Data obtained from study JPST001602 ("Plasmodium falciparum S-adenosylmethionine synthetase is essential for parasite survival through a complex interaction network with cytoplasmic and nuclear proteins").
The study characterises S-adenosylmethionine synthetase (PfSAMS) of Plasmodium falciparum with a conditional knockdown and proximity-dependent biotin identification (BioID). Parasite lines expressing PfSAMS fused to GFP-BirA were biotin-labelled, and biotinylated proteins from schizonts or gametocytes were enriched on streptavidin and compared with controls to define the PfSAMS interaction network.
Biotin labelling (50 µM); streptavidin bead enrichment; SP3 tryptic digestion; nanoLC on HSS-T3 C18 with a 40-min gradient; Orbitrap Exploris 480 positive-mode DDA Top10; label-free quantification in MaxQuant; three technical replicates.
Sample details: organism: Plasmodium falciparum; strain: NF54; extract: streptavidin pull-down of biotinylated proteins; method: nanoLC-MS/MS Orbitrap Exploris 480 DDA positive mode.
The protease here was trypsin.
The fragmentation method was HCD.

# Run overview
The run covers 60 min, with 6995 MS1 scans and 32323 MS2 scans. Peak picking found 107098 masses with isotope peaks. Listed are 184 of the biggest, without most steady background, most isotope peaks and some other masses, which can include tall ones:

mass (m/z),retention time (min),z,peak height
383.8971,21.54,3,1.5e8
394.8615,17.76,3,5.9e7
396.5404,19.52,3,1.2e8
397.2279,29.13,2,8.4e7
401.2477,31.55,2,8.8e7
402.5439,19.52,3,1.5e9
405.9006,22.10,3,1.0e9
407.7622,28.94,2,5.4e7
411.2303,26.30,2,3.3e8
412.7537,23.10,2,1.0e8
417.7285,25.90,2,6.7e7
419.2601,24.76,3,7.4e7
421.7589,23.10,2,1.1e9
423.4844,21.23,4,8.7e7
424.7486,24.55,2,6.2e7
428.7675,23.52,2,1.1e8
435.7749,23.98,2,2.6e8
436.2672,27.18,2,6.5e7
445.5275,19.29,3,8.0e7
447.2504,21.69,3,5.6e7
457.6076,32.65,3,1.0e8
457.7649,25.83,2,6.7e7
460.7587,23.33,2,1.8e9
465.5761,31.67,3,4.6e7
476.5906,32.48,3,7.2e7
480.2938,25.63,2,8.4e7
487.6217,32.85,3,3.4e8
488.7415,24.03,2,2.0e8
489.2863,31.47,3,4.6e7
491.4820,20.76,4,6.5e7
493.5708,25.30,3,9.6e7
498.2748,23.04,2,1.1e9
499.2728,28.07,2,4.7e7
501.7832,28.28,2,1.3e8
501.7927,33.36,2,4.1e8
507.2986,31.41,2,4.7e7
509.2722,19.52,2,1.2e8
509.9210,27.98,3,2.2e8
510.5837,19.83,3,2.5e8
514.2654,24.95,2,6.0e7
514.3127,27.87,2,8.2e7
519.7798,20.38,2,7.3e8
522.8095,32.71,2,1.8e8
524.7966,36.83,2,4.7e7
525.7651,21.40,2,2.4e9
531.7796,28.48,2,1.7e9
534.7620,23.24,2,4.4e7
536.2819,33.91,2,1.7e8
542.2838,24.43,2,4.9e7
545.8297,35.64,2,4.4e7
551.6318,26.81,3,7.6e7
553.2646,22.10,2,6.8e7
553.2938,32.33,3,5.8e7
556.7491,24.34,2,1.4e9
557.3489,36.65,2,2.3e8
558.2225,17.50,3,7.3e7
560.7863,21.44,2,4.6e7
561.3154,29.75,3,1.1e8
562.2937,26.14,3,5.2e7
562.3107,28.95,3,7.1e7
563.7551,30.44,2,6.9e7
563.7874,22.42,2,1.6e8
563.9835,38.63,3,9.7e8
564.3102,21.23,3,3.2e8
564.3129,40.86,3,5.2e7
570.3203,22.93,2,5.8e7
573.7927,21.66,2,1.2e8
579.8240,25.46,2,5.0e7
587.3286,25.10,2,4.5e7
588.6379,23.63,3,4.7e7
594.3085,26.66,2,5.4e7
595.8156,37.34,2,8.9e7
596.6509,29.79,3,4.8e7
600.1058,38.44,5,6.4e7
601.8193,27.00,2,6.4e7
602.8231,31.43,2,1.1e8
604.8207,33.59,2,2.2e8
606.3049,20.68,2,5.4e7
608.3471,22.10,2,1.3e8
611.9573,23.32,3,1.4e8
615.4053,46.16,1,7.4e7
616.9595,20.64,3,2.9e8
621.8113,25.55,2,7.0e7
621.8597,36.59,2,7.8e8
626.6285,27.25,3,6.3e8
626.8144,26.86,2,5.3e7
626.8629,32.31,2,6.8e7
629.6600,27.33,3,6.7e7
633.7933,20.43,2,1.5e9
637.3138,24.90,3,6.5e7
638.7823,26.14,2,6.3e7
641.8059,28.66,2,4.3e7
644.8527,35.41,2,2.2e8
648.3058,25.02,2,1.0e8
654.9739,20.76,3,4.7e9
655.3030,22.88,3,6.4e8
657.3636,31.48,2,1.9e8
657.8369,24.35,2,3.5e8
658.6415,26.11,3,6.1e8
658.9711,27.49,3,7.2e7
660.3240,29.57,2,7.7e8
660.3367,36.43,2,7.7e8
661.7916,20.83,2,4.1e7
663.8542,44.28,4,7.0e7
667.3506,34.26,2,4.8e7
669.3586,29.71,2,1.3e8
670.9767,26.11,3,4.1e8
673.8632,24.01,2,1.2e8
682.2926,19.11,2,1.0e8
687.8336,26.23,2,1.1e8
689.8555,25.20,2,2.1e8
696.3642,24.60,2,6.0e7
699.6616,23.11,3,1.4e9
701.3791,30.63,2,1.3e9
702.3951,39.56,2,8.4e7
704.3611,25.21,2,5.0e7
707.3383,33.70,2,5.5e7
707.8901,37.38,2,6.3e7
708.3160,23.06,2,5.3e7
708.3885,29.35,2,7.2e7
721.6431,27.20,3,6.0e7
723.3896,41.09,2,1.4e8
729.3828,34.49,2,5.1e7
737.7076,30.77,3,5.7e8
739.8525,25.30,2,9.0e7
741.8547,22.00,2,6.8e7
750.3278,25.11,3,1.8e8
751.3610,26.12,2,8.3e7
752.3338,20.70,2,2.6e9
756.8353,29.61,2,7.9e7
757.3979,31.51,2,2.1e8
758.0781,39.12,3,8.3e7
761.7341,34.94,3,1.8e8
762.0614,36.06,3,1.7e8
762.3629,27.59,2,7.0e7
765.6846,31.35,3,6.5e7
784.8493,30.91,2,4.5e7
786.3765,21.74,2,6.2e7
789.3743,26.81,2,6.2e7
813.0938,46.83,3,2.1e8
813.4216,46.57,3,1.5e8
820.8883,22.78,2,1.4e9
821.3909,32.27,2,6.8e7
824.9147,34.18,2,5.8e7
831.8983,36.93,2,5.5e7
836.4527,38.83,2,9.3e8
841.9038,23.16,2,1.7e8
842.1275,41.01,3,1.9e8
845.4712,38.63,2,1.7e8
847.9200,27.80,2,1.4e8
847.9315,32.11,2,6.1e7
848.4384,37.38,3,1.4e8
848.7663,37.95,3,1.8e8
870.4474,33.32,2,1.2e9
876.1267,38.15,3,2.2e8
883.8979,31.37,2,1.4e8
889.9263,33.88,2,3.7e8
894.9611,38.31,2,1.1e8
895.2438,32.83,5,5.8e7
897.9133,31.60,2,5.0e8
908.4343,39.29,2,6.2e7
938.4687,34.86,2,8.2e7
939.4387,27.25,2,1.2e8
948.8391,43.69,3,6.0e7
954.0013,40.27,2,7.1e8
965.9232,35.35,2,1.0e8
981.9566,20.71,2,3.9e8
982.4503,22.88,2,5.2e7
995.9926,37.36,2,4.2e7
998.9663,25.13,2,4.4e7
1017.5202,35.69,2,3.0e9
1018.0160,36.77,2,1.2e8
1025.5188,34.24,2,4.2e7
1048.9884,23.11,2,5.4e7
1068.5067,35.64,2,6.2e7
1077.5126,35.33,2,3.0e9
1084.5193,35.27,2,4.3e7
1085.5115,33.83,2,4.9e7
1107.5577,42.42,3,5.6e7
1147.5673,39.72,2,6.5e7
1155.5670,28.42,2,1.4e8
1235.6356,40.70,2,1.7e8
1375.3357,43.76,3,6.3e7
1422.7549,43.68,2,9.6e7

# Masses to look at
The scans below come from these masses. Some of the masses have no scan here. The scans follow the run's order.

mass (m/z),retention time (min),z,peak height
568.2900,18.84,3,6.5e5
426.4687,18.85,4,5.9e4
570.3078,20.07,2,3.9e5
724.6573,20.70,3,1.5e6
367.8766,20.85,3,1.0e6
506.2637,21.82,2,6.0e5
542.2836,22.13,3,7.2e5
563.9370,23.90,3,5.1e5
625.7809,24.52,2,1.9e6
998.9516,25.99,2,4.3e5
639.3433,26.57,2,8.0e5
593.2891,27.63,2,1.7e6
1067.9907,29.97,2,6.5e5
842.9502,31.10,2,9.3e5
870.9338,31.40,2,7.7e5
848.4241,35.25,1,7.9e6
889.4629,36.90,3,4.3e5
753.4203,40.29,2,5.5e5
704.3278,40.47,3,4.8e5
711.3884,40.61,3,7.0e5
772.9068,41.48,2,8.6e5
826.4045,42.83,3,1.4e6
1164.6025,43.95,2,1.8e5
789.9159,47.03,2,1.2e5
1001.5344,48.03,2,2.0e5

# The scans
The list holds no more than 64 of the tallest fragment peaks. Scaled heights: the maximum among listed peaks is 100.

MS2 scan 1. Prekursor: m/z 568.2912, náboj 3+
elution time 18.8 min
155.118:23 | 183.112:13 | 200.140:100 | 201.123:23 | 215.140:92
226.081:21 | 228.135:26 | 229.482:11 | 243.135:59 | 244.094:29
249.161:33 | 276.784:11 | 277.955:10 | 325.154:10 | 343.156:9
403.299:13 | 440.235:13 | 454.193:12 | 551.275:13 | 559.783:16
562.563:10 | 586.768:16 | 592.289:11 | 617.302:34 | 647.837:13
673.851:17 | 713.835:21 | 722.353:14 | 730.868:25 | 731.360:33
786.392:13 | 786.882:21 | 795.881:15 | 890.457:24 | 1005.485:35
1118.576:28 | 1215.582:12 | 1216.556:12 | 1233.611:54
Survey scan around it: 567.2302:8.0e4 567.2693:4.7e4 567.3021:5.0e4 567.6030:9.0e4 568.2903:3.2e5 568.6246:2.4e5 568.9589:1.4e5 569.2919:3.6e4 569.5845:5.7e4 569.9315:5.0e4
Identified fragments:
| m/z | ion |
|---|---|
| 403.30 | y3 |
| 890.46 | y7 |
| 1005.49 | y8 |
| 1118.58 | y9 |
| 559.78 | y9²⁺ |
| 1233.61 | y10 |
| 617.30 | y10²⁺ |
| 673.85 | y11²⁺ |
| 730.87 | y12²⁺ |
| 243.14 | b2 |
| 551.28 | y9-NH3²⁺ |
| 1215.58 | y10-H2O |
| 1216.56 | y10-NH3 |
| 722.35 | y12-NH3²⁺ |
| 786.39 | y13-H2O²⁺ |
| 786.88 | y13-NH3²⁺ |
| 215.14 | a2 |
| 200.14 | internal NI-CO |
| 226.08 | internal EN-H2O |
| 228.14 | internal NI |
| 244.09 | internal EN |
Best hit: IENIDLDNEEDKKK
Posterior probability: 0.99
Alternative assignments: nothing close

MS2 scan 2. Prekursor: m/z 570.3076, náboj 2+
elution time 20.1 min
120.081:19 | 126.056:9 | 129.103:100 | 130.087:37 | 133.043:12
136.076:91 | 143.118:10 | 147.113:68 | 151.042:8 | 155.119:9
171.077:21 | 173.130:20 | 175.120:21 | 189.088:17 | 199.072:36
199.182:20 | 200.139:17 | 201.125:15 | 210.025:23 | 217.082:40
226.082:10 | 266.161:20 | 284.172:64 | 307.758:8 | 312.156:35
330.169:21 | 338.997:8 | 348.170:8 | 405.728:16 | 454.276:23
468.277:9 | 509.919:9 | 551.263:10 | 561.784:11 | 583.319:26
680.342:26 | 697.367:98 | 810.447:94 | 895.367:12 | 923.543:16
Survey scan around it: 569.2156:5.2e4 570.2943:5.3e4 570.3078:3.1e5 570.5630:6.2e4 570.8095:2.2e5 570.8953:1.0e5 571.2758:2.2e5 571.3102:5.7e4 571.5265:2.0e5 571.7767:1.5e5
Identified fragments:
| m/z | ion |
|---|---|
| 147.11 | y1 |
| 284.17 | y2 |
| 454.28 | y4 |
| 583.32 | y5 |
| 697.37 | y6 |
| 810.45 | y7 |
| 405.73 | y7²⁺ |
| 923.54 | y8 |
| 217.08 | b2 |
| 330.17 | b3 |
| 129.10 | y1-H2O |
| 130.09 | y1-NH3 |
| 266.16 | y2-H2O |
| 680.34 | y6-NH3 |
| 199.07 | b2-H2O |
| 312.16 | b3-H2O |
| 189.09 | a2 |
| 173.13 | internal SI-CO |
| 201.13 | internal SI |
Best hit: ESIINEGIHK
Posterior probability: 0.99
Alternative assignments: nothing close

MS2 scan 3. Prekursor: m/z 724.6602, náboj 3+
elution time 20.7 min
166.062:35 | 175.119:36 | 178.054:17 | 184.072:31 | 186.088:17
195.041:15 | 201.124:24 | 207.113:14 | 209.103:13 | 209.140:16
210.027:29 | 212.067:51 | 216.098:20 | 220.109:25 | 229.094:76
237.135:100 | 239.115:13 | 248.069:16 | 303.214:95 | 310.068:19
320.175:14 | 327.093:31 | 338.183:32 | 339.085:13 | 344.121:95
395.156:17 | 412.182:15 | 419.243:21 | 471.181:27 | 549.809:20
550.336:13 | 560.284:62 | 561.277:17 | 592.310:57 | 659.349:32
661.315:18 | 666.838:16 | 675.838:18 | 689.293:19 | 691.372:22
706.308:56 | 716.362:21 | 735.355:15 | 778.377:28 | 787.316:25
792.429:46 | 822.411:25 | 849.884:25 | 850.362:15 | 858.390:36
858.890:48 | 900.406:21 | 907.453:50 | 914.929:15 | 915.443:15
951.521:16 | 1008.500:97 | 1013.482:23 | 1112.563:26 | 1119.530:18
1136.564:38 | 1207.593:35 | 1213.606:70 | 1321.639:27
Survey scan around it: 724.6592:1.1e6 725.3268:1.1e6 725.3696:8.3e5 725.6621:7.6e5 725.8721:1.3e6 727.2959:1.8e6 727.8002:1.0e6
Identified fragments:
| m/z | ion |
|---|---|
| 175.12 | y1 |
| 303.21 | y2 |
| 592.31 | y5 |
| 691.37 | y6 |
| 792.43 | y7 |
| 907.45 | y8 |
| 1008.50 | y9 |
| 1136.56 | y10 |
| 1207.59 | y11 |
| 1321.64 | y12 |
| 661.32 | y12²⁺ |
| 778.38 | y14²⁺ |
| 858.39 | y15²⁺ |
| 914.93 | y16²⁺ |
| 229.09 | b2 |
| 344.12 | b3 |
| 1119.53 | y10-NH3 |
| 849.88 | y15-NH3²⁺ |
| 212.07 | b2-NH3 |
| 327.09 | b3-NH3 |
| 186.09 | internal NA |
| 201.12 | internal TV |
| 248.07 | internal C(cam)S |
| 858.89 | y15²⁺ 13C |
Best hit: NNDIC(cam)SFNAQTDTVSSDKR
Posterior probability: 0.99
Alternative assignments: nothing close

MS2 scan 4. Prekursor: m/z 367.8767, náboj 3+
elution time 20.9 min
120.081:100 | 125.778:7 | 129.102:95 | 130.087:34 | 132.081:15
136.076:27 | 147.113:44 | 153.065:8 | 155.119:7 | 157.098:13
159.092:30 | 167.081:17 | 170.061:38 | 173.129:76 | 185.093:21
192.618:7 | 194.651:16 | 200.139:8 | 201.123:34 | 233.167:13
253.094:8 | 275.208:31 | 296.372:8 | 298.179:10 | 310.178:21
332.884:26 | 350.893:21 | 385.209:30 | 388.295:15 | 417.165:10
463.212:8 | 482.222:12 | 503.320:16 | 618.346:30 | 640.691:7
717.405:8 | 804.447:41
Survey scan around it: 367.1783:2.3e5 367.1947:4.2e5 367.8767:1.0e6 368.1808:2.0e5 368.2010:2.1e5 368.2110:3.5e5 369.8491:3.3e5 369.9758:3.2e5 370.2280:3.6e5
Identified fragments:
| m/z | ion |
|---|---|
| 147.11 | y1 |
| 275.21 | y2 |
| 388.30 | y3 |
| 194.65 | y3²⁺ |
| 503.32 | y4 |
| 618.35 | y5 |
| 804.45 | y7 |
| 185.09 | b2 |
| 298.18 | b3 |
| 385.21 | b4 |
| 129.10 | y1-H2O |
| 130.09 | y1-NH3 |
| 167.08 | b2-H2O |
| 157.10 | a2 |
| 417.17 | internal SVDD |
Best hit: PSLSVDDIKK
Posterior probability: 0.99
Alternative assignments: nothing close

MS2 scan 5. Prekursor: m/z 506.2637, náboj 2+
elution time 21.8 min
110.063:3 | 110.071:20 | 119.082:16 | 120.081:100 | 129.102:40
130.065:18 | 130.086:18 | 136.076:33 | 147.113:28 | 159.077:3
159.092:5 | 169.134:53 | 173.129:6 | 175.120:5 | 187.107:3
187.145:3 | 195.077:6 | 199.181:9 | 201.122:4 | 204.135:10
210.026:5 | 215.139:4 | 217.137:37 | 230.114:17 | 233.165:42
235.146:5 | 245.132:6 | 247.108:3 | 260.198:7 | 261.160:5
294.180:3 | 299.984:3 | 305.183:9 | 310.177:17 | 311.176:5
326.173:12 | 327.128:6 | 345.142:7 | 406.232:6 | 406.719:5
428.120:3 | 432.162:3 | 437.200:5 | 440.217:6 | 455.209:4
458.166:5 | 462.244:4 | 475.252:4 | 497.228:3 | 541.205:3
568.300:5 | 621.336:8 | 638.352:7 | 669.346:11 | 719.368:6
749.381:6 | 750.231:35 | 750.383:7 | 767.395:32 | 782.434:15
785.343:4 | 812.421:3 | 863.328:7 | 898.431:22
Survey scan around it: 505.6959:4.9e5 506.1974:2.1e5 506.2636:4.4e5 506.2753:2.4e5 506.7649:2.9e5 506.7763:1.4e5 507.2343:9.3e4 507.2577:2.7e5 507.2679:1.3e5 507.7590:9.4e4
Identified fragments:
| m/z | ion |
|---|---|
| 147.11 | y1 |
| 310.18 | y2 |
| 638.35 | y5 |
| 767.40 | y6 |
| 898.43 | y7 |
| 245.13 | b2 |
| 129.10 | y1-H2O |
| 130.09 | y1-NH3 |
| 406.23 | y3-NH3 |
| 749.38 | y6-H2O |
| 217.14 | a2 |
| 327.13 | internal ENT-H2O |
| 345.14 | internal ENT |
| 136.08 | imm Y |
Best hit: LMENTIYK
Posterior probability: 0.99
Alternative assignments: nothing close

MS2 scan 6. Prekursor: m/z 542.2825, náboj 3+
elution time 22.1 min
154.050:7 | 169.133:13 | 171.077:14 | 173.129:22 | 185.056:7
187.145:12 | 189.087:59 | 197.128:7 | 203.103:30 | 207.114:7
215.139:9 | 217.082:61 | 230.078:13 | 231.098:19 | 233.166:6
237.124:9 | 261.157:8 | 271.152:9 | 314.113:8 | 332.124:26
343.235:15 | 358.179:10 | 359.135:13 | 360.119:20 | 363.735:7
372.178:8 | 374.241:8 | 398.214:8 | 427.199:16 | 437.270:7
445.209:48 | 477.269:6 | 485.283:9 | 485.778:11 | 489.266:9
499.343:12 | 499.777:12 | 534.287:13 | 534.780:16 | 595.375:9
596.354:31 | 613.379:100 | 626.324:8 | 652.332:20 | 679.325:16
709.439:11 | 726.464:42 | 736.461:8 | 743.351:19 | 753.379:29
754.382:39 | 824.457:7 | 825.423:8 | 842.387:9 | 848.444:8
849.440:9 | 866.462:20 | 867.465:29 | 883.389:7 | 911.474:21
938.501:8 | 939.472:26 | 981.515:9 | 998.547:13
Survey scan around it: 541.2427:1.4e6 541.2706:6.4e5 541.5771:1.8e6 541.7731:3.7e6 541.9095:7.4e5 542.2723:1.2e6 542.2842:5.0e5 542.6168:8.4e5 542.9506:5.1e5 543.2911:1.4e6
Identified fragments:
| m/z | ion |
|---|---|
| 261.16 | y2 |
| 398.21 | y3 |
| 626.32 | y5 |
| 754.38 | y6 |
| 867.47 | y7 |
| 981.52 | y8 |
| 231.10 | b2 |
| 753.38 | y13-H2O²⁺ |
| 203.10 | a2 |
Best hit: TEATLQNLQDIHNK
Posterior probability: 0.99
Alternative assignments: nothing close
Further peaks fit a co-eluting peptide: SELTYDNLK, 2+, precursor 541.77. Ions: b2 217.08, y3 374.24, y4 489.27, y5 652.33, y7 866.46

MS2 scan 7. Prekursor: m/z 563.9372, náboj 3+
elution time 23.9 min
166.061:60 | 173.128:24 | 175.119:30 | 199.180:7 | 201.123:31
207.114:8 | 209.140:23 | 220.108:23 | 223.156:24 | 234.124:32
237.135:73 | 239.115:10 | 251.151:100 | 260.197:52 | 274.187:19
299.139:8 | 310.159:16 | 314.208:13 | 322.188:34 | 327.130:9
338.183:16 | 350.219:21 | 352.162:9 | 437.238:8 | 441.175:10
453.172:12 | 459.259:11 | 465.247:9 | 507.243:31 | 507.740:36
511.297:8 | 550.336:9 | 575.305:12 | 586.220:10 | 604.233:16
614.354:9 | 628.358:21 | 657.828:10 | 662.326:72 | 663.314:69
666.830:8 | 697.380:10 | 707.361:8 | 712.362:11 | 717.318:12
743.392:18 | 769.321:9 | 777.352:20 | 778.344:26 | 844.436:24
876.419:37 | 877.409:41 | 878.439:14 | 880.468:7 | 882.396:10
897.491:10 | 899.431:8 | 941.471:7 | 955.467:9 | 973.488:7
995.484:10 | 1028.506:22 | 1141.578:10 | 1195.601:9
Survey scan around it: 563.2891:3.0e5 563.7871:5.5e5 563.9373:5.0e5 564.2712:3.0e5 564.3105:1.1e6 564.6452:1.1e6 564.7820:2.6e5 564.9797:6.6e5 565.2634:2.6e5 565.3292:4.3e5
Identified fragments:
| m/z | ion |
|---|---|
| 175.12 | y1 |
| 274.19 | y2 |
| 628.36 | y3 |
| 743.39 | y4 |
| 844.44 | y5 |
| 973.49 | y6 |
| 441.18 | b4 |
| 604.23 | b5 |
| 717.32 | b6 |
| 955.47 | y6-H2O |
| 666.83 | y9-H2O²⁺ |
| 586.22 | b5-H2O |
Best hit: SDHTYIETDK(bio)VR
Posterior probability: 0.40
Alternative assignments: something unlisted [0.60]

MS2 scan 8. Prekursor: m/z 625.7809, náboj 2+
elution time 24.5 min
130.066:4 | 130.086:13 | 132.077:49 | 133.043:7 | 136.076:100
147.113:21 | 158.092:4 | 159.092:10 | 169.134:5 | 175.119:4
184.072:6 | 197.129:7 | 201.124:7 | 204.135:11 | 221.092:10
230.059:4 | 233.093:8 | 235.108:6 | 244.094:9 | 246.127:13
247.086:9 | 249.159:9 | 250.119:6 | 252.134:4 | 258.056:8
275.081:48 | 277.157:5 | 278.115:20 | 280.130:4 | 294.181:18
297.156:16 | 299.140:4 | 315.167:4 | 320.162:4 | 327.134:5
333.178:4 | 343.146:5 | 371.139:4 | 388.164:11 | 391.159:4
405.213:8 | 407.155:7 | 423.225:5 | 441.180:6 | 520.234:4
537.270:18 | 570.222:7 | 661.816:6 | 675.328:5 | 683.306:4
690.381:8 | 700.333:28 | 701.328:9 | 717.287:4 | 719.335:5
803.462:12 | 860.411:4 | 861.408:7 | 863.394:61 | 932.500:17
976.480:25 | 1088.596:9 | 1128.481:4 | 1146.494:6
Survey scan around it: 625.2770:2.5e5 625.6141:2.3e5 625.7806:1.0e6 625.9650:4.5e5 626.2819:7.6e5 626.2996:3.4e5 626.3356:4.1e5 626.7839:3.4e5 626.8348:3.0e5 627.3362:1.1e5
Identified fragments:
| m/z | ion |
|---|---|
| 147.11 | y1 |
| 294.18 | y2 |
| 423.23 | y3 |
| 537.27 | y4 |
| 700.33 | y5 |
| 863.39 | y6 |
| 976.48 | y7 |
| 275.08 | b2 |
| 388.16 | b3 |
| 130.09 | y1-NH3 |
| 277.16 | y2-NH3 |
| 405.21 | y3-H2O |
| 683.31 | y5-NH3 |
| 258.06 | b2-NH3 |
| 371.14 | b3-NH3 |
| 247.09 | a2 |
| 244.09 | internal NE |
| 250.12 | internal YN-CO |
| 278.12 | internal YN |
| 299.14 | internal YY-CO |
| 327.13 | internal YY |
| 407.16 | internal YNE |
| 441.18 | internal YYN |
| 570.22 | internal YYNE |
| 133.04 | imm C(cam) |
| 136.08 | imm Y |
Best hit: NC(cam)IYYNEFK
Posterior probability: 0.99
Alternative assignments: nothing close

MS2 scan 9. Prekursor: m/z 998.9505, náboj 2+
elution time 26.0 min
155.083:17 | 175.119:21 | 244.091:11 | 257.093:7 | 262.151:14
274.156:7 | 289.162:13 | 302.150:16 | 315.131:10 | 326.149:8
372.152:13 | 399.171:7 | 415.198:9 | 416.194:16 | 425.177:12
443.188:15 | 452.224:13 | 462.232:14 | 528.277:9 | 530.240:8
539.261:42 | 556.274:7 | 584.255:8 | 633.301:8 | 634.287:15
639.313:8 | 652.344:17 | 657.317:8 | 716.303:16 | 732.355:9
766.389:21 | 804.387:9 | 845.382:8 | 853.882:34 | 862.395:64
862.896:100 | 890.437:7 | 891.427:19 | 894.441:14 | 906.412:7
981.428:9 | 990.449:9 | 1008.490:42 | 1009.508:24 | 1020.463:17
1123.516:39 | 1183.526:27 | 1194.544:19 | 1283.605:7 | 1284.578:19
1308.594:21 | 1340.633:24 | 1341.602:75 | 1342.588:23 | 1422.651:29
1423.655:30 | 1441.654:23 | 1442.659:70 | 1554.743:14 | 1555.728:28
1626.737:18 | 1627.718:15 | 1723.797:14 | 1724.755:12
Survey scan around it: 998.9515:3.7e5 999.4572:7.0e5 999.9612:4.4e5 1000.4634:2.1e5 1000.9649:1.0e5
Identified fragments:
| m/z | ion |
|---|---|
| 175.12 | y1 |
| 289.16 | y2 |
| 452.22 | y3 |
| 539.26 | y4 |
| 652.34 | y5 |
| 766.39 | y6 |
| 894.44 | y7 |
| 1008.49 | y8 |
| 1123.52 | y9 |
| 1194.54 | y10 |
| 1308.59 | y11 |
| 1422.65 | y12 |
| 1626.74 | y14 |
| 1723.80 | y15 |
| 862.40 | y15²⁺ |
| 853.88 | y15-NH3²⁺ |
| 990.45 | p-NH3²⁺ |
| 302.15 | internal PGF |
| 416.19 | internal PGFN |
| 530.24 | internal PGFNN |
| 862.90 | y15²⁺ 13C |
| 1423.66 | y12 13C |
Best hit: WSPGFNNADNQNLSYNR
Posterior probability: 0.99
Alternative assignments: nothing close

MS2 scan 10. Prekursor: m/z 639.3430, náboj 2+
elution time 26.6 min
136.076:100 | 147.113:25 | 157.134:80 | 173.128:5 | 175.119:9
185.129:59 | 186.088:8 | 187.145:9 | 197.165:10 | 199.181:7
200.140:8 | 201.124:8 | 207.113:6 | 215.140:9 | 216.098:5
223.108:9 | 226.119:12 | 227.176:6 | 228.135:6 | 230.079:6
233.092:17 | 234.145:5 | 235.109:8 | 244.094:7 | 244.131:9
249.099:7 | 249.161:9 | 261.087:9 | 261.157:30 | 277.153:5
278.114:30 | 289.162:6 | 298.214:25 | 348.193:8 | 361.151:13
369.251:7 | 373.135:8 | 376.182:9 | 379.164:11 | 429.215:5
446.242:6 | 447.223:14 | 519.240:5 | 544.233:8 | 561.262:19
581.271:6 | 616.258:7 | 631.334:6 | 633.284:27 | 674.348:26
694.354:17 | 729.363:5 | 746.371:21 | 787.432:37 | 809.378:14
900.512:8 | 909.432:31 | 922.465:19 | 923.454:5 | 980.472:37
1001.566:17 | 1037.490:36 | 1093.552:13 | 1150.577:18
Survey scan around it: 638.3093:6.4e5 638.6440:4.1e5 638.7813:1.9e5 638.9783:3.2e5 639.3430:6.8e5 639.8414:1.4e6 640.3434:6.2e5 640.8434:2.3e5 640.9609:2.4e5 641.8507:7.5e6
Identified fragments:
| m/z | ion |
|---|---|
| 147.11 | y1 |
| 261.16 | y2 |
| 519.24 | y4 |
| 633.28 | y5 |
| 746.37 | y6 |
| 909.43 | y7 |
| 980.47 | y8 |
| 1093.55 | y9 |
| 185.13 | b2 |
| 298.21 | b3 |
| 369.25 | b4 |
| 244.13 | y2-NH3 |
| 616.26 | y5-NH3 |
| 157.13 | a2 |
| 199.18 | internal II-CO |
| 200.14 | internal IN-CO |
| 207.11 | internal AY-CO |
| 216.10 | internal NE-CO |
| 227.18 | internal II |
| 228.14 | internal IN |
| 235.11 | internal AY |
| 244.09 | internal NE |
| 249.16 | internal YI-CO |
| 277.15 | internal YI |
| 348.19 | internal IAY |
| 373.14 | internal NEE |
| 136.08 | imm Y |
Best hit: AIIAYINEENK
Posterior probability: 0.99
Alternative assignments: nothing close

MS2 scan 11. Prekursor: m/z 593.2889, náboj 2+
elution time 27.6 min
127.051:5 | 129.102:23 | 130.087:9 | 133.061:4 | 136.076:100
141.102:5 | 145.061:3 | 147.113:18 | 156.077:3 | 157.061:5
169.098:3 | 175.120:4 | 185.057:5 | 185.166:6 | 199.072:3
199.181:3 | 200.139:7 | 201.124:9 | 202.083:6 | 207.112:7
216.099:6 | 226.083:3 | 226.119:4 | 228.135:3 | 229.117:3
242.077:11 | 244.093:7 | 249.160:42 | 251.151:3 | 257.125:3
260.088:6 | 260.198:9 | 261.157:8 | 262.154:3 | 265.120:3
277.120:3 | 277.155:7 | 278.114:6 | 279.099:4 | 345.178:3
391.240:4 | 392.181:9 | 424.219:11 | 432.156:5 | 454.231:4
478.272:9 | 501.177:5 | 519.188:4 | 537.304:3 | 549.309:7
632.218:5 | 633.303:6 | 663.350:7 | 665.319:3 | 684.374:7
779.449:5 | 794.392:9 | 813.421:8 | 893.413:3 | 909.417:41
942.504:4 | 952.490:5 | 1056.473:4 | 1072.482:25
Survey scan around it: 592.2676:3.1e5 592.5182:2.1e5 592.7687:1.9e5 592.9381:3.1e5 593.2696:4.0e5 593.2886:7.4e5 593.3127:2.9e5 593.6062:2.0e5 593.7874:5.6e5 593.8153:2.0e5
Identified fragments:
| m/z | ion |
|---|---|
| 147.11 | y1 |
| 260.20 | y2 |
| 391.24 | y3 |
| 478.27 | y4 |
| 549.31 | y5 |
| 663.35 | y6 |
| 794.39 | y7 |
| 909.42 | y8 |
| 1072.48 | y9 |
| 277.16 | b2 |
| 392.18 | b3 |
| 129.10 | y1-H2O |
| 130.09 | y1-NH3 |
| 249.16 | a2 |
| 279.10 | internal YD |
| 432.16 | internal DMNA |
| 136.08 | imm Y |
Best hit: IYDMNASMLK
Posterior probability: 0.99
Alternative assignments: nothing close

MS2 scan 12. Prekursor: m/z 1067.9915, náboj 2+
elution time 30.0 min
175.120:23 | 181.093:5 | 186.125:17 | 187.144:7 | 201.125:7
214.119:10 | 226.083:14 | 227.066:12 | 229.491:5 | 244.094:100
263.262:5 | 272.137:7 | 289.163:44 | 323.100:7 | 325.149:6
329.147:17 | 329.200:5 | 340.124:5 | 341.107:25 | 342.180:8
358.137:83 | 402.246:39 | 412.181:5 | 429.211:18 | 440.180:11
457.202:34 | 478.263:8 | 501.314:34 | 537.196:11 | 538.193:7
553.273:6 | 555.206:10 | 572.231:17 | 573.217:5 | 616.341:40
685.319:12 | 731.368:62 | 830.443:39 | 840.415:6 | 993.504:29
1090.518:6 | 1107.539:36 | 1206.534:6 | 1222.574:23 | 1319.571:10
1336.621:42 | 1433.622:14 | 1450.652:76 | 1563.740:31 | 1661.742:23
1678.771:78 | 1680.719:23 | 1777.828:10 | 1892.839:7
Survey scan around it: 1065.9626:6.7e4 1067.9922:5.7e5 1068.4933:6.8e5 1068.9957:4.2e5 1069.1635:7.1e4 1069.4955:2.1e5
Identified fragments:
| m/z | ion |
|---|---|
| 175.12 | y1 |
| 289.16 | y2 |
| 402.25 | y3 |
| 501.31 | y4 |
| 616.34 | y5 |
| 731.37 | y6 |
| 830.44 | y7 |
| 993.50 | y8 |
| 1107.54 | y9 |
| 1222.57 | y10 |
| 1336.62 | y11 |
| 1450.65 | y12 |
| 1563.74 | y13 |
| 1678.77 | y14 |
| 1777.83 | y15 |
| 244.09 | b2 |
| 358.14 | b3 |
| 457.20 | b4 |
| 572.23 | b5 |
| 685.32 | b6 |
| 272.14 | y2-NH3 |
| 1090.52 | y9-NH3 |
| 1319.57 | y11-NH3 |
| 1433.62 | y12-NH3 |
| 1661.74 | y14-NH3 |
| 226.08 | b2-H2O |
| 227.07 | b2-NH3 |
| 340.12 | b3-H2O |
| 341.11 | b3-NH3 |
| 440.18 | b4-NH3 |
| 555.21 | b5-NH3 |
| 429.21 | a4 |
| 186.13 | internal NV-CO |
| 214.12 | internal NV |
| 329.15 | internal NVD |
| 342.18 | internal QNV |
Best hit: DQNVDLNNDNYVDDVINR
Posterior probability: 0.99
Alternative assignments: nothing close

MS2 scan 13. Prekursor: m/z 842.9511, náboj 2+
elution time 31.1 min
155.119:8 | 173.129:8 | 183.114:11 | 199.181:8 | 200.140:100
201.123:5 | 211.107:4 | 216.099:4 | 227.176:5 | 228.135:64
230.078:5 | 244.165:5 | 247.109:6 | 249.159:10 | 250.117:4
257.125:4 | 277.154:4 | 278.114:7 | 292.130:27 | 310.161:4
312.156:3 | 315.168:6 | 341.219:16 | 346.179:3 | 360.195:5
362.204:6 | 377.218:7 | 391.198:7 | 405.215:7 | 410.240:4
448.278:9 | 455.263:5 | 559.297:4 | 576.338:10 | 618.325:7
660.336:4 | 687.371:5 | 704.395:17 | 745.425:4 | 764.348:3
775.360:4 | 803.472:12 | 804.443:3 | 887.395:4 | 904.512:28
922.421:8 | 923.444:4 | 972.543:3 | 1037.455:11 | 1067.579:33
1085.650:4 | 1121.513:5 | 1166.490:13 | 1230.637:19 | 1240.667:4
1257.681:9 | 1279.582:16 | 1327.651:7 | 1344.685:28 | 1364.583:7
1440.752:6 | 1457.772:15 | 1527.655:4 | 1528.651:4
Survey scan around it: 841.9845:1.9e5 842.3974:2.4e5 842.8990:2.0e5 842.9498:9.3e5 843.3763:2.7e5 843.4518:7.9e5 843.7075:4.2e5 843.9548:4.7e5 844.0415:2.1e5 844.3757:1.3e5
Identified fragments:
| m/z | ion |
|---|---|
| 448.28 | y4 |
| 576.34 | y5 |
| 704.40 | y6 |
| 803.47 | y7 |
| 904.51 | y8 |
| 1067.58 | y9 |
| 1230.64 | y10 |
| 1344.69 | y11 |
| 1457.77 | y12 |
| 228.14 | b2 |
| 341.22 | b3 |
| 455.26 | b4 |
| 618.33 | b5 |
| 687.37 | y6-NH3 |
| 1327.65 | y11-NH3 |
| 1440.75 | y12-NH3 |
| 211.11 | b2-NH3 |
| 200.14 | a2 |
| 173.13 | internal TV-CO |
| 183.11 | internal TV-H2O |
| 199.18 | internal IL-CO |
| 201.12 | internal TV |
| 216.10 | internal QS |
| 227.18 | internal IL |
| 250.12 | internal NY-CO |
| 257.13 | internal QQ |
| 278.11 | internal NY |
| 391.20 | internal LNY |
Best hit: NILNYYTVQQSTLK
Posterior probability: 0.99
Alternative assignments: nothing close

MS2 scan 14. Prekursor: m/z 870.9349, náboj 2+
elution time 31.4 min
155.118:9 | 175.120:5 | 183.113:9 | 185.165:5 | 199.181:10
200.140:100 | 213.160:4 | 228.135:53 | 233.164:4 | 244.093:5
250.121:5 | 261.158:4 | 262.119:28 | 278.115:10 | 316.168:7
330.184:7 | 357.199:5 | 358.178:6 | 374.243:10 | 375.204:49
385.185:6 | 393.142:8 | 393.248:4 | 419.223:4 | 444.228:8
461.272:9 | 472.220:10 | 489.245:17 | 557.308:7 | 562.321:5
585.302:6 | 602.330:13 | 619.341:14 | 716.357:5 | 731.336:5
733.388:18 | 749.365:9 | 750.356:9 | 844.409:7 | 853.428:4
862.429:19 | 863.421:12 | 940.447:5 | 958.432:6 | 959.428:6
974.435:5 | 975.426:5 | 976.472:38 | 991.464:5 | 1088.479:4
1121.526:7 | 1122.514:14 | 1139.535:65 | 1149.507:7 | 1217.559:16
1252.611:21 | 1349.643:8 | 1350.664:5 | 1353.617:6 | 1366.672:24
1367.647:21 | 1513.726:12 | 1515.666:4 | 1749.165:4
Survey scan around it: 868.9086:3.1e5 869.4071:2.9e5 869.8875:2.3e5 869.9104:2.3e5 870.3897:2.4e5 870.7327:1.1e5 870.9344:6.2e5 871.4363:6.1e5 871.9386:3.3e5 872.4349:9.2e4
Identified fragments:
| m/z | ion |
|---|---|
| 374.24 | y3 |
| 461.27 | y4 |
| 562.32 | y5 |
| 619.34 | y6 |
| 733.39 | y7 |
| 862.43 | y8 |
| 976.47 | y9 |
| 1139.54 | y10 |
| 1252.61 | y11 |
| 1366.67 | y12 |
| 1513.73 | y13 |
| 228.14 | b2 |
| 375.20 | b3 |
| 489.25 | b4 |
| 602.33 | b5 |
| 1122.51 | b9 |
| 716.36 | y7-NH3 |
| 844.41 | y8-H2O |
| 1121.53 | y10-H2O |
| 1349.64 | y12-NH3 |
| 358.18 | b3-NH3 |
| 472.22 | b4-NH3 |
| 585.30 | b5-NH3 |
| 991.46 | b8-NH3 |
| 200.14 | a2 |
| 233.16 | internal LF-CO |
| 244.09 | internal NE |
| 250.12 | internal YN-CO |
| 261.16 | internal LF |
| 262.12 | internal FN |
| 278.12 | internal YN |
Best hit: NLFNIYNENGTSNIK
Posterior probability: 0.99
Alternative assignments: nothing close

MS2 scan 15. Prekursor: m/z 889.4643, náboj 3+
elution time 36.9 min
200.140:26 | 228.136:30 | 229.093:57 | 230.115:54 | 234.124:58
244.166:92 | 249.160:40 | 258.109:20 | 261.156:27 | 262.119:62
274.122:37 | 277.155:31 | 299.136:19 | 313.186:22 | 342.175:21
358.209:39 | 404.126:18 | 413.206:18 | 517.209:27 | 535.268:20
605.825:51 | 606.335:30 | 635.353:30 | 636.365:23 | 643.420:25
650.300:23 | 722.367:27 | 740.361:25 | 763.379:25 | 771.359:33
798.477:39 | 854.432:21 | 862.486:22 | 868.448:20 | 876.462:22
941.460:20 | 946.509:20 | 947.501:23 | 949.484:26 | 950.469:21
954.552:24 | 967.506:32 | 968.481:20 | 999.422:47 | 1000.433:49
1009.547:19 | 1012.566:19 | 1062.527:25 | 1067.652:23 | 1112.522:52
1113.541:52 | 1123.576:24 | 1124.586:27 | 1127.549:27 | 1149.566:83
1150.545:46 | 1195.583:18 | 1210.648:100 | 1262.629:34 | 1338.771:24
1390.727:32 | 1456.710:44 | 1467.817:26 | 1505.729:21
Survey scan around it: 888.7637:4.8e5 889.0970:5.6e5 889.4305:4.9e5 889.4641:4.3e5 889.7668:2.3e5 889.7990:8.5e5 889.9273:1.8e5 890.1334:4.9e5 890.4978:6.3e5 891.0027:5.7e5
Identified fragments:
| m/z | ion |
|---|---|
| 244.17 | y2 |
| 798.48 | y7 |
| 1012.57 | y9 |
| 1210.65 | y11 |
| 262.12 | b2 |
| 854.43 | b7 |
| 941.46 | b8 |
| 1127.55 | b10 |
| 1456.71 | b13 |
| 234.12 | a2 |
| 313.19 | internal VVN |
| 413.21 | internal PTDV |
Best hit: NFNIDIHSSVTVEPTDVVNIEVPK
Posterior probability: 0.90
Alternative assignments: nothing close

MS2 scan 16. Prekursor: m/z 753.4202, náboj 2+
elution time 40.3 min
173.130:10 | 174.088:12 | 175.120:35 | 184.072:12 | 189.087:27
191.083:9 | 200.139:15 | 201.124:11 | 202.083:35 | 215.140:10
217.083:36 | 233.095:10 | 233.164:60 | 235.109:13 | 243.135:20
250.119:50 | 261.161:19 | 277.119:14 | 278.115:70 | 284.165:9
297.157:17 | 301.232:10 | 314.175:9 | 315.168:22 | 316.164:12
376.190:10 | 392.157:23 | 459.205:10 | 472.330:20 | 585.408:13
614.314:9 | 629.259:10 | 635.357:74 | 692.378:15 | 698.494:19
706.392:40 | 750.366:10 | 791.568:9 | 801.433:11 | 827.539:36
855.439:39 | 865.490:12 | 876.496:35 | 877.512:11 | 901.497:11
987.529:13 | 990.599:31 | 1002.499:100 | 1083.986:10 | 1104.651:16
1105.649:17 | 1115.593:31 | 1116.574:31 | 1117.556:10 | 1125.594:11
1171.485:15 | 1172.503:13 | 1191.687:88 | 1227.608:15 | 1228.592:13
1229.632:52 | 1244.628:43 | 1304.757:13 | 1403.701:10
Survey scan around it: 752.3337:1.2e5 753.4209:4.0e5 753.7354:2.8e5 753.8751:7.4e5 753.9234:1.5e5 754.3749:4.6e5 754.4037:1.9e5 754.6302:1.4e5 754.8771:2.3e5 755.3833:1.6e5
Identified fragments:
| m/z | ion |
|---|---|
| 175.12 | y1 |
| 472.33 | y4 |
| 585.41 | y5 |
| 698.49 | y6 |
| 827.54 | y7 |
| 990.60 | y8 |
| 1104.65 | y9 |
| 1191.69 | y10 |
| 1304.76 | y11 |
| 202.08 | b2 |
| 315.17 | b3 |
| 184.07 | b2-H2O |
| 297.16 | b3-H2O |
| 174.09 | a2 |
| 1105.65 | y9 13C |
Best hit: NSISNYELLALIR
Posterior probability: 0.99
Alternative assignments: nothing close
Further peaks fit a co-eluting peptide: NYNIFYEFIQR, 2+, precursor 753.87. Ions: b2 278.12, b3 392.16, y5 692.38, y6 855.44, y8 1115.59, y9 1229.63

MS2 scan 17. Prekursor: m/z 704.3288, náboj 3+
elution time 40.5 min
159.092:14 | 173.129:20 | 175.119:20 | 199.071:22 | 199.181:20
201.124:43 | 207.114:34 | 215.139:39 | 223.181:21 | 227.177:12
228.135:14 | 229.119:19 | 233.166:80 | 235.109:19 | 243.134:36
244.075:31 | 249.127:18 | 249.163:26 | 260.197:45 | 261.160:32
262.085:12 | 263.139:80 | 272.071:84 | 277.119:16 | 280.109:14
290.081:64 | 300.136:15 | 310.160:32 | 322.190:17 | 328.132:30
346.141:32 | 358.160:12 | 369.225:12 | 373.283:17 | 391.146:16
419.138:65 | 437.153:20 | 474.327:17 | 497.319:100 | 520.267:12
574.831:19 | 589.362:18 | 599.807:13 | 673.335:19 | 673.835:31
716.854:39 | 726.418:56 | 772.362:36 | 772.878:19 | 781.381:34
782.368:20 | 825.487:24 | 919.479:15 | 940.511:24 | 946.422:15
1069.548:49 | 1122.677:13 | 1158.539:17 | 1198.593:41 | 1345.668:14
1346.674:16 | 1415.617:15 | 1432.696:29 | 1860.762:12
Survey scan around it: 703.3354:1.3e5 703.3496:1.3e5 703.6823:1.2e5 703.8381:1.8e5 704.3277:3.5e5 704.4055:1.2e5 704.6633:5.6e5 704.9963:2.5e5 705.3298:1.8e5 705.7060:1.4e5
Identified fragments:
| m/z | ion |
|---|---|
| 260.20 | y2 |
| 373.28 | y3 |
| 474.33 | y4 |
| 589.36 | y5 |
| 726.42 | y6 |
| 825.49 | y7 |
| 940.51 | y8 |
| 1069.55 | y9 |
| 1198.59 | y10 |
| 599.81 | y10²⁺ |
| 1345.67 | y11 |
| 673.34 | y11²⁺ |
| 1432.70 | y12 |
| 716.85 | y12²⁺ |
| 781.38 | y13²⁺ |
| 290.08 | b2 |
| 437.15 | b3 |
| 772.36 | y13-H2O²⁺ |
| 272.07 | b2-H2O |
| 419.14 | b3-H2O |
| 262.09 | a2 |
| 1346.67 | y11 13C |
Best hit: EC(cam)FIESFEEDVHDTILK
Posterior probability: 0.99
Alternative assignments: nothing close

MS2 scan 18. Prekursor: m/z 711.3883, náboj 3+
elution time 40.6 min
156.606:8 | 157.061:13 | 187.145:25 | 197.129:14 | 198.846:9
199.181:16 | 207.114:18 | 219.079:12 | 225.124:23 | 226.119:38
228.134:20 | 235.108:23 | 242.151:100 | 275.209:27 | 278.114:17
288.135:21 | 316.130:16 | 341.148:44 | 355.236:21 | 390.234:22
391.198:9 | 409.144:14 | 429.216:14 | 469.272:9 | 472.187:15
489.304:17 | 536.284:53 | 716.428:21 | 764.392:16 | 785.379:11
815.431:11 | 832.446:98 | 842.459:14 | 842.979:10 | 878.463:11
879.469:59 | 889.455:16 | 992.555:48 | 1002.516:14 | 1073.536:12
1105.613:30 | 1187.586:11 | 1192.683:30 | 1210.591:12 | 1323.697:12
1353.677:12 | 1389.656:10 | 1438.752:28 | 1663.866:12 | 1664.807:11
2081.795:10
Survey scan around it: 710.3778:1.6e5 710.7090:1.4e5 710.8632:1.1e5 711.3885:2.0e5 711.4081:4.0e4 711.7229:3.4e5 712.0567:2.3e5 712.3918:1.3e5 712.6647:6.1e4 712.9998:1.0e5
Identified fragments:
| m/z | ion |
|---|---|
| 275.21 | y2 |
| 390.23 | y3 |
| 489.30 | y4 |
| 716.43 | y6 |
| 1192.68 | y10 |
| 1438.75 | y12 |
| 1663.87 | y14 |
| 832.45 | y14²⁺ |
| 889.46 | y15²⁺ |
| 242.15 | b2 |
| 355.24 | b3 |
| 469.27 | b4 |
| 225.12 | b2-NH3 |
| 341.15 | internal PQD |
| 391.20 | internal IYN |
| 472.19 | internal PQDM |
Best hit: IQLNPQDMSIIYNIVDKK
Posterior probability: 0.99
Alternative assignments: nothing close

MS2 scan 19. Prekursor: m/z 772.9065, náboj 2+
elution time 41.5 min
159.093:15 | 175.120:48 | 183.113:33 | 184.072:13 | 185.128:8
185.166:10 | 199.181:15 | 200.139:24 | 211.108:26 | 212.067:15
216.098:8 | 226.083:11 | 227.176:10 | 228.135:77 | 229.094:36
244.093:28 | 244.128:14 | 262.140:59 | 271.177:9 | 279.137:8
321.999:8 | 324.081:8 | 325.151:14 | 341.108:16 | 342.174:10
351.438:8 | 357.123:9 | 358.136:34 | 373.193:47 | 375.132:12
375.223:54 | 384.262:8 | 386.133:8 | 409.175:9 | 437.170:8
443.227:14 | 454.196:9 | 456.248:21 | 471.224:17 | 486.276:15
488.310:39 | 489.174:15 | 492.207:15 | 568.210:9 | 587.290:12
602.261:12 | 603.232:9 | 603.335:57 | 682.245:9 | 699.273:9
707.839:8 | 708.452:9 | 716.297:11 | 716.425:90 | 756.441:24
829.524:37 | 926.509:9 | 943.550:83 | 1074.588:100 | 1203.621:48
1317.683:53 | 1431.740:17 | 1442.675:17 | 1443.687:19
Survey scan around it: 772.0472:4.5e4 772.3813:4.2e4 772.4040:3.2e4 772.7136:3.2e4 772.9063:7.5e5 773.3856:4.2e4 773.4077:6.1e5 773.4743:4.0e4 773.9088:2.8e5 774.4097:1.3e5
Identified fragments:
| m/z | ion |
|---|---|
| 262.14 | y2 |
| 375.22 | y3 |
| 488.31 | y4 |
| 603.34 | y5 |
| 716.43 | y6 |
| 943.55 | y8 |
| 1074.59 | y9 |
| 1203.62 | y10 |
| 1317.68 | y11 |
| 1431.74 | y12 |
| 228.14 | b2 |
| 342.17 | b3 |
| 471.22 | b4 |
| 602.26 | b5 |
| 716.30 | b6 |
| 244.13 | y2-H2O |
| 926.51 | y8-NH3 |
| 707.84 | y12-NH3²⁺ |
| 211.11 | b2-NH3 |
| 325.15 | b3-NH3 |
| 454.20 | b4-NH3 |
| 699.27 | b6-NH3 |
| 200.14 | a2 |
| 443.23 | a4 |
| 199.18 | internal IL-CO |
| 216.10 | internal NE-CO |
| 226.08 | internal NE-H2O |
| 227.18 | internal IL |
| 229.09 | internal NN |
| 244.09 | internal NE |
| 357.12 | internal NEM-H2O |
| 358.14 | internal NNE |
| 375.13 | internal NEM |
| 456.25 | internal NILD |
| 489.17 | internal NNEM |
Best hit: INNEMNILDILDK
Posterior probability: 0.99
Alternative assignments: nothing close

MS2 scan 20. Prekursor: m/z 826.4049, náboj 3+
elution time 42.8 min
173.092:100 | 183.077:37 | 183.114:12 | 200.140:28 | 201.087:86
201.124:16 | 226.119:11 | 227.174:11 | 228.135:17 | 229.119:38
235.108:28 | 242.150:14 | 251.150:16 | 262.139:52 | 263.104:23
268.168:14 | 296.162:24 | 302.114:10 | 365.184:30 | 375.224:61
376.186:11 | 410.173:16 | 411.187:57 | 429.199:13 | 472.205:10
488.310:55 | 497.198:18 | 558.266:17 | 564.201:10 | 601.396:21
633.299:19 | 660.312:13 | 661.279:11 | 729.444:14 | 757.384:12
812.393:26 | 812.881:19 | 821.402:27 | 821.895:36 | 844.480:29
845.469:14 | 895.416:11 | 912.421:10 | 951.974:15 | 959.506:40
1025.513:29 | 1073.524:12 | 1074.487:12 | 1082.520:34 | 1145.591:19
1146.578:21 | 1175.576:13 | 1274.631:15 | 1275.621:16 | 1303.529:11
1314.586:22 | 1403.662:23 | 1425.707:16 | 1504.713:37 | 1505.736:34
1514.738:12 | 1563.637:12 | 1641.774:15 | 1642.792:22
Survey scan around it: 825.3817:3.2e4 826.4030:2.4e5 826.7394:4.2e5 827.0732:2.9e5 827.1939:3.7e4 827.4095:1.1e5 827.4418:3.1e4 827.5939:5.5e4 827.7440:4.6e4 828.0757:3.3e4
Identified fragments:
| m/z | ion |
|---|---|
| 262.14 | y2 |
| 375.22 | y3 |
| 488.31 | y4 |
| 601.40 | y5 |
| 729.44 | y6 |
| 844.48 | y7 |
| 959.51 | y8 |
| 1145.59 | y9 |
| 1274.63 | y10 |
| 1403.66 | y11 |
| 1504.71 | y12 |
| 1641.77 | y13 |
| 821.40 | y13²⁺ |
| 1082.52 | y17²⁺ |
| 201.09 | b2 |
| 429.20 | b4 |
| 812.39 | y13-H2O²⁺ |
| 812.88 | y13-NH3²⁺ |
| 1073.52 | y17-H2O²⁺ |
| 183.08 | b2-H2O |
| 296.16 | b3-H2O |
| 411.19 | b4-H2O |
| 558.27 | b5-H2O |
| 1314.59 | b11-H2O |
| 173.09 | a2 |
| 201.12 | internal LD-CO |
| 227.17 | internal IL |
| 229.12 | internal LD |
| 235.11 | internal DF-CO |
| 242.15 | internal QI |
| 251.15 | internal IH |
| 263.10 | internal DF |
| 302.11 | internal WD |
| 376.19 | internal LDF |
| 410.17 | internal DFF |
| 472.21 | internal DDQI |
| 497.20 | internal HTEE |
Best hit: EALDFFIHTEEWDDQILLDK
Posterior probability: 0.99
Alternative assignments: nothing close

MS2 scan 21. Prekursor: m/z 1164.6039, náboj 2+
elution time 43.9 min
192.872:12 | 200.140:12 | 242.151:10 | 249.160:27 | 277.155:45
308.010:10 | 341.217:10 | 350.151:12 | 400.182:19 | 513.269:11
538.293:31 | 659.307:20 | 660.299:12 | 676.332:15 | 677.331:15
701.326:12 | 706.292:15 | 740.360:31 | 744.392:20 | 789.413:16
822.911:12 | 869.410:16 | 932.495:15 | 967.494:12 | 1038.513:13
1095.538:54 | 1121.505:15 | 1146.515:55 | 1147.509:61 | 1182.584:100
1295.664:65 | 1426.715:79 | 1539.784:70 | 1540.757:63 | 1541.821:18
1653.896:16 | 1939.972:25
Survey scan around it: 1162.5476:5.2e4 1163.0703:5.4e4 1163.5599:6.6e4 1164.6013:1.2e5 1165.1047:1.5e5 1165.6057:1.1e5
Identified fragments:
| m/z | ion |
|---|---|
| 538.29 | y4 |
| 740.36 | y6 |
| 967.49 | y8 |
| 1038.51 | y9 |
| 1095.54 | y10 |
| 1182.58 | y11 |
| 1295.66 | y12 |
| 1426.72 | y13 |
| 1539.78 | y14 |
| 277.16 | b2 |
| 676.33 | b6 |
| 789.41 | b7 |
| 659.31 | b6-NH3 |
| 249.16 | a2 |
| 341.22 | internal NIL |
| 400.18 | internal IGDN |
Best hit: IYIGDNILMLSGANLSDSYLR
Posterior probability: 0.99
Alternative assignments: nothing close

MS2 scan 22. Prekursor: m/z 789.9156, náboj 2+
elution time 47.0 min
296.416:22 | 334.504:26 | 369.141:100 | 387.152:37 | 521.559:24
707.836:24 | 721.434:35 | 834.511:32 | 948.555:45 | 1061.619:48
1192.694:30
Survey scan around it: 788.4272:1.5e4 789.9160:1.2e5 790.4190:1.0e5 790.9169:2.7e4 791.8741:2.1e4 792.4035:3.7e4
Identified fragments:
| m/z | ion |
|---|---|
| 721.43 | y6 |
| 834.51 | y7 |
| 948.56 | y8 |
| 1061.62 | y9 |
| 1192.69 | y10 |
| 387.15 | b3 |
| 369.14 | b3-H2O |
Best hit: EEQMLNILNSLFK
Posterior probability: 0.90
Alternative assignments: nothing close

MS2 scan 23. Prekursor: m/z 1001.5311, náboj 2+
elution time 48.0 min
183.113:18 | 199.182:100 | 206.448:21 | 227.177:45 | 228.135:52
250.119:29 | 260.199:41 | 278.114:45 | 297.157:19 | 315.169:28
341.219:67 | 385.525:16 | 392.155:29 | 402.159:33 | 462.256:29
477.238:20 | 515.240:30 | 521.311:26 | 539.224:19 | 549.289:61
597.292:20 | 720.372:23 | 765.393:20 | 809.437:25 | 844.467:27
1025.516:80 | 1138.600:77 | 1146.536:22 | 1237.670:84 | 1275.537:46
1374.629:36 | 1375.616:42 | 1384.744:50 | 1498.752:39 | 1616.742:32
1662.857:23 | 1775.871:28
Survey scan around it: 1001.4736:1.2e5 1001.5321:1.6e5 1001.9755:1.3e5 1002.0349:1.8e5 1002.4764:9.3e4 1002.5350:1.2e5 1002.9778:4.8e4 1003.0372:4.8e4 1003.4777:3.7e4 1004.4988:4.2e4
Identified fragments:
| m/z | ion |
|---|---|
| 260.20 | y2 |
| 462.26 | y4 |
| 549.29 | y5 |
| 809.44 | y7 |
| 1025.52 | y9 |
| 1138.60 | y10 |
| 1237.67 | y11 |
| 1384.74 | y12 |
| 1775.87 | y15 |
| 227.18 | b2 |
| 341.22 | b3 |
| 765.39 | b6 |
| 199.18 | a2 |
| 228.14 | internal IN |
| 250.12 | internal NY-CO |
| 278.11 | internal NY |
| 392.16 | internal NYN |
| 477.24 | internal ISEF |
| 539.22 | internal NYNF |
Best hit: LINYNFVISEFLSSDLK
Posterior probability: 0.99
Alternative assignments: nothing close

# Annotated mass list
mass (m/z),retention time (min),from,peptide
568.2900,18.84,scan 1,IENIDLDNEEDKKK
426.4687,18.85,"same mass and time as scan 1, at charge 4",IENIDLDNEEDKKK
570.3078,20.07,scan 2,ESIINEGIHK
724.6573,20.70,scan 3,NNDIC(cam)SFNAQTDTVSSDKR
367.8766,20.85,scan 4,PSLSVDDIKK
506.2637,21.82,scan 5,LMENTIYK
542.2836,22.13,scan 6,TEATLQNLQDIHNK
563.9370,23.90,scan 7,SDHTYIETDK(bio)VR (only a guess)
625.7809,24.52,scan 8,NC(cam)IYYNEFK
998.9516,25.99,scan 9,WSPGFNNADNQNLSYNR
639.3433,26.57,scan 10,AIIAYINEENK
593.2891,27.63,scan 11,IYDMNASMLK
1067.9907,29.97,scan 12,DQNVDLNNDNYVDDVINR
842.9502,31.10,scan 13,NILNYYTVQQSTLK
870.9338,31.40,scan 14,NLFNIYNENGTSNIK
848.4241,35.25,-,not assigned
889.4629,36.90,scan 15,NFNIDIHSSVTVEPTDVVNIEVPK
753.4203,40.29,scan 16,NSISNYELLALIR
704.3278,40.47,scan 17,EC(cam)FIESFEEDVHDTILK
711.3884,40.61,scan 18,IQLNPQDMSIIYNIVDKK
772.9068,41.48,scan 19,INNEMNILDILDK
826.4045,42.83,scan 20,EALDFFIHTEEWDDQILLDK
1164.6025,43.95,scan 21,IYIGDNILMLSGANLSDSYLR
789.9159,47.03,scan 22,EEQMLNILNSLFK
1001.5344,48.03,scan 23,LINYNFVISEFLSSDLK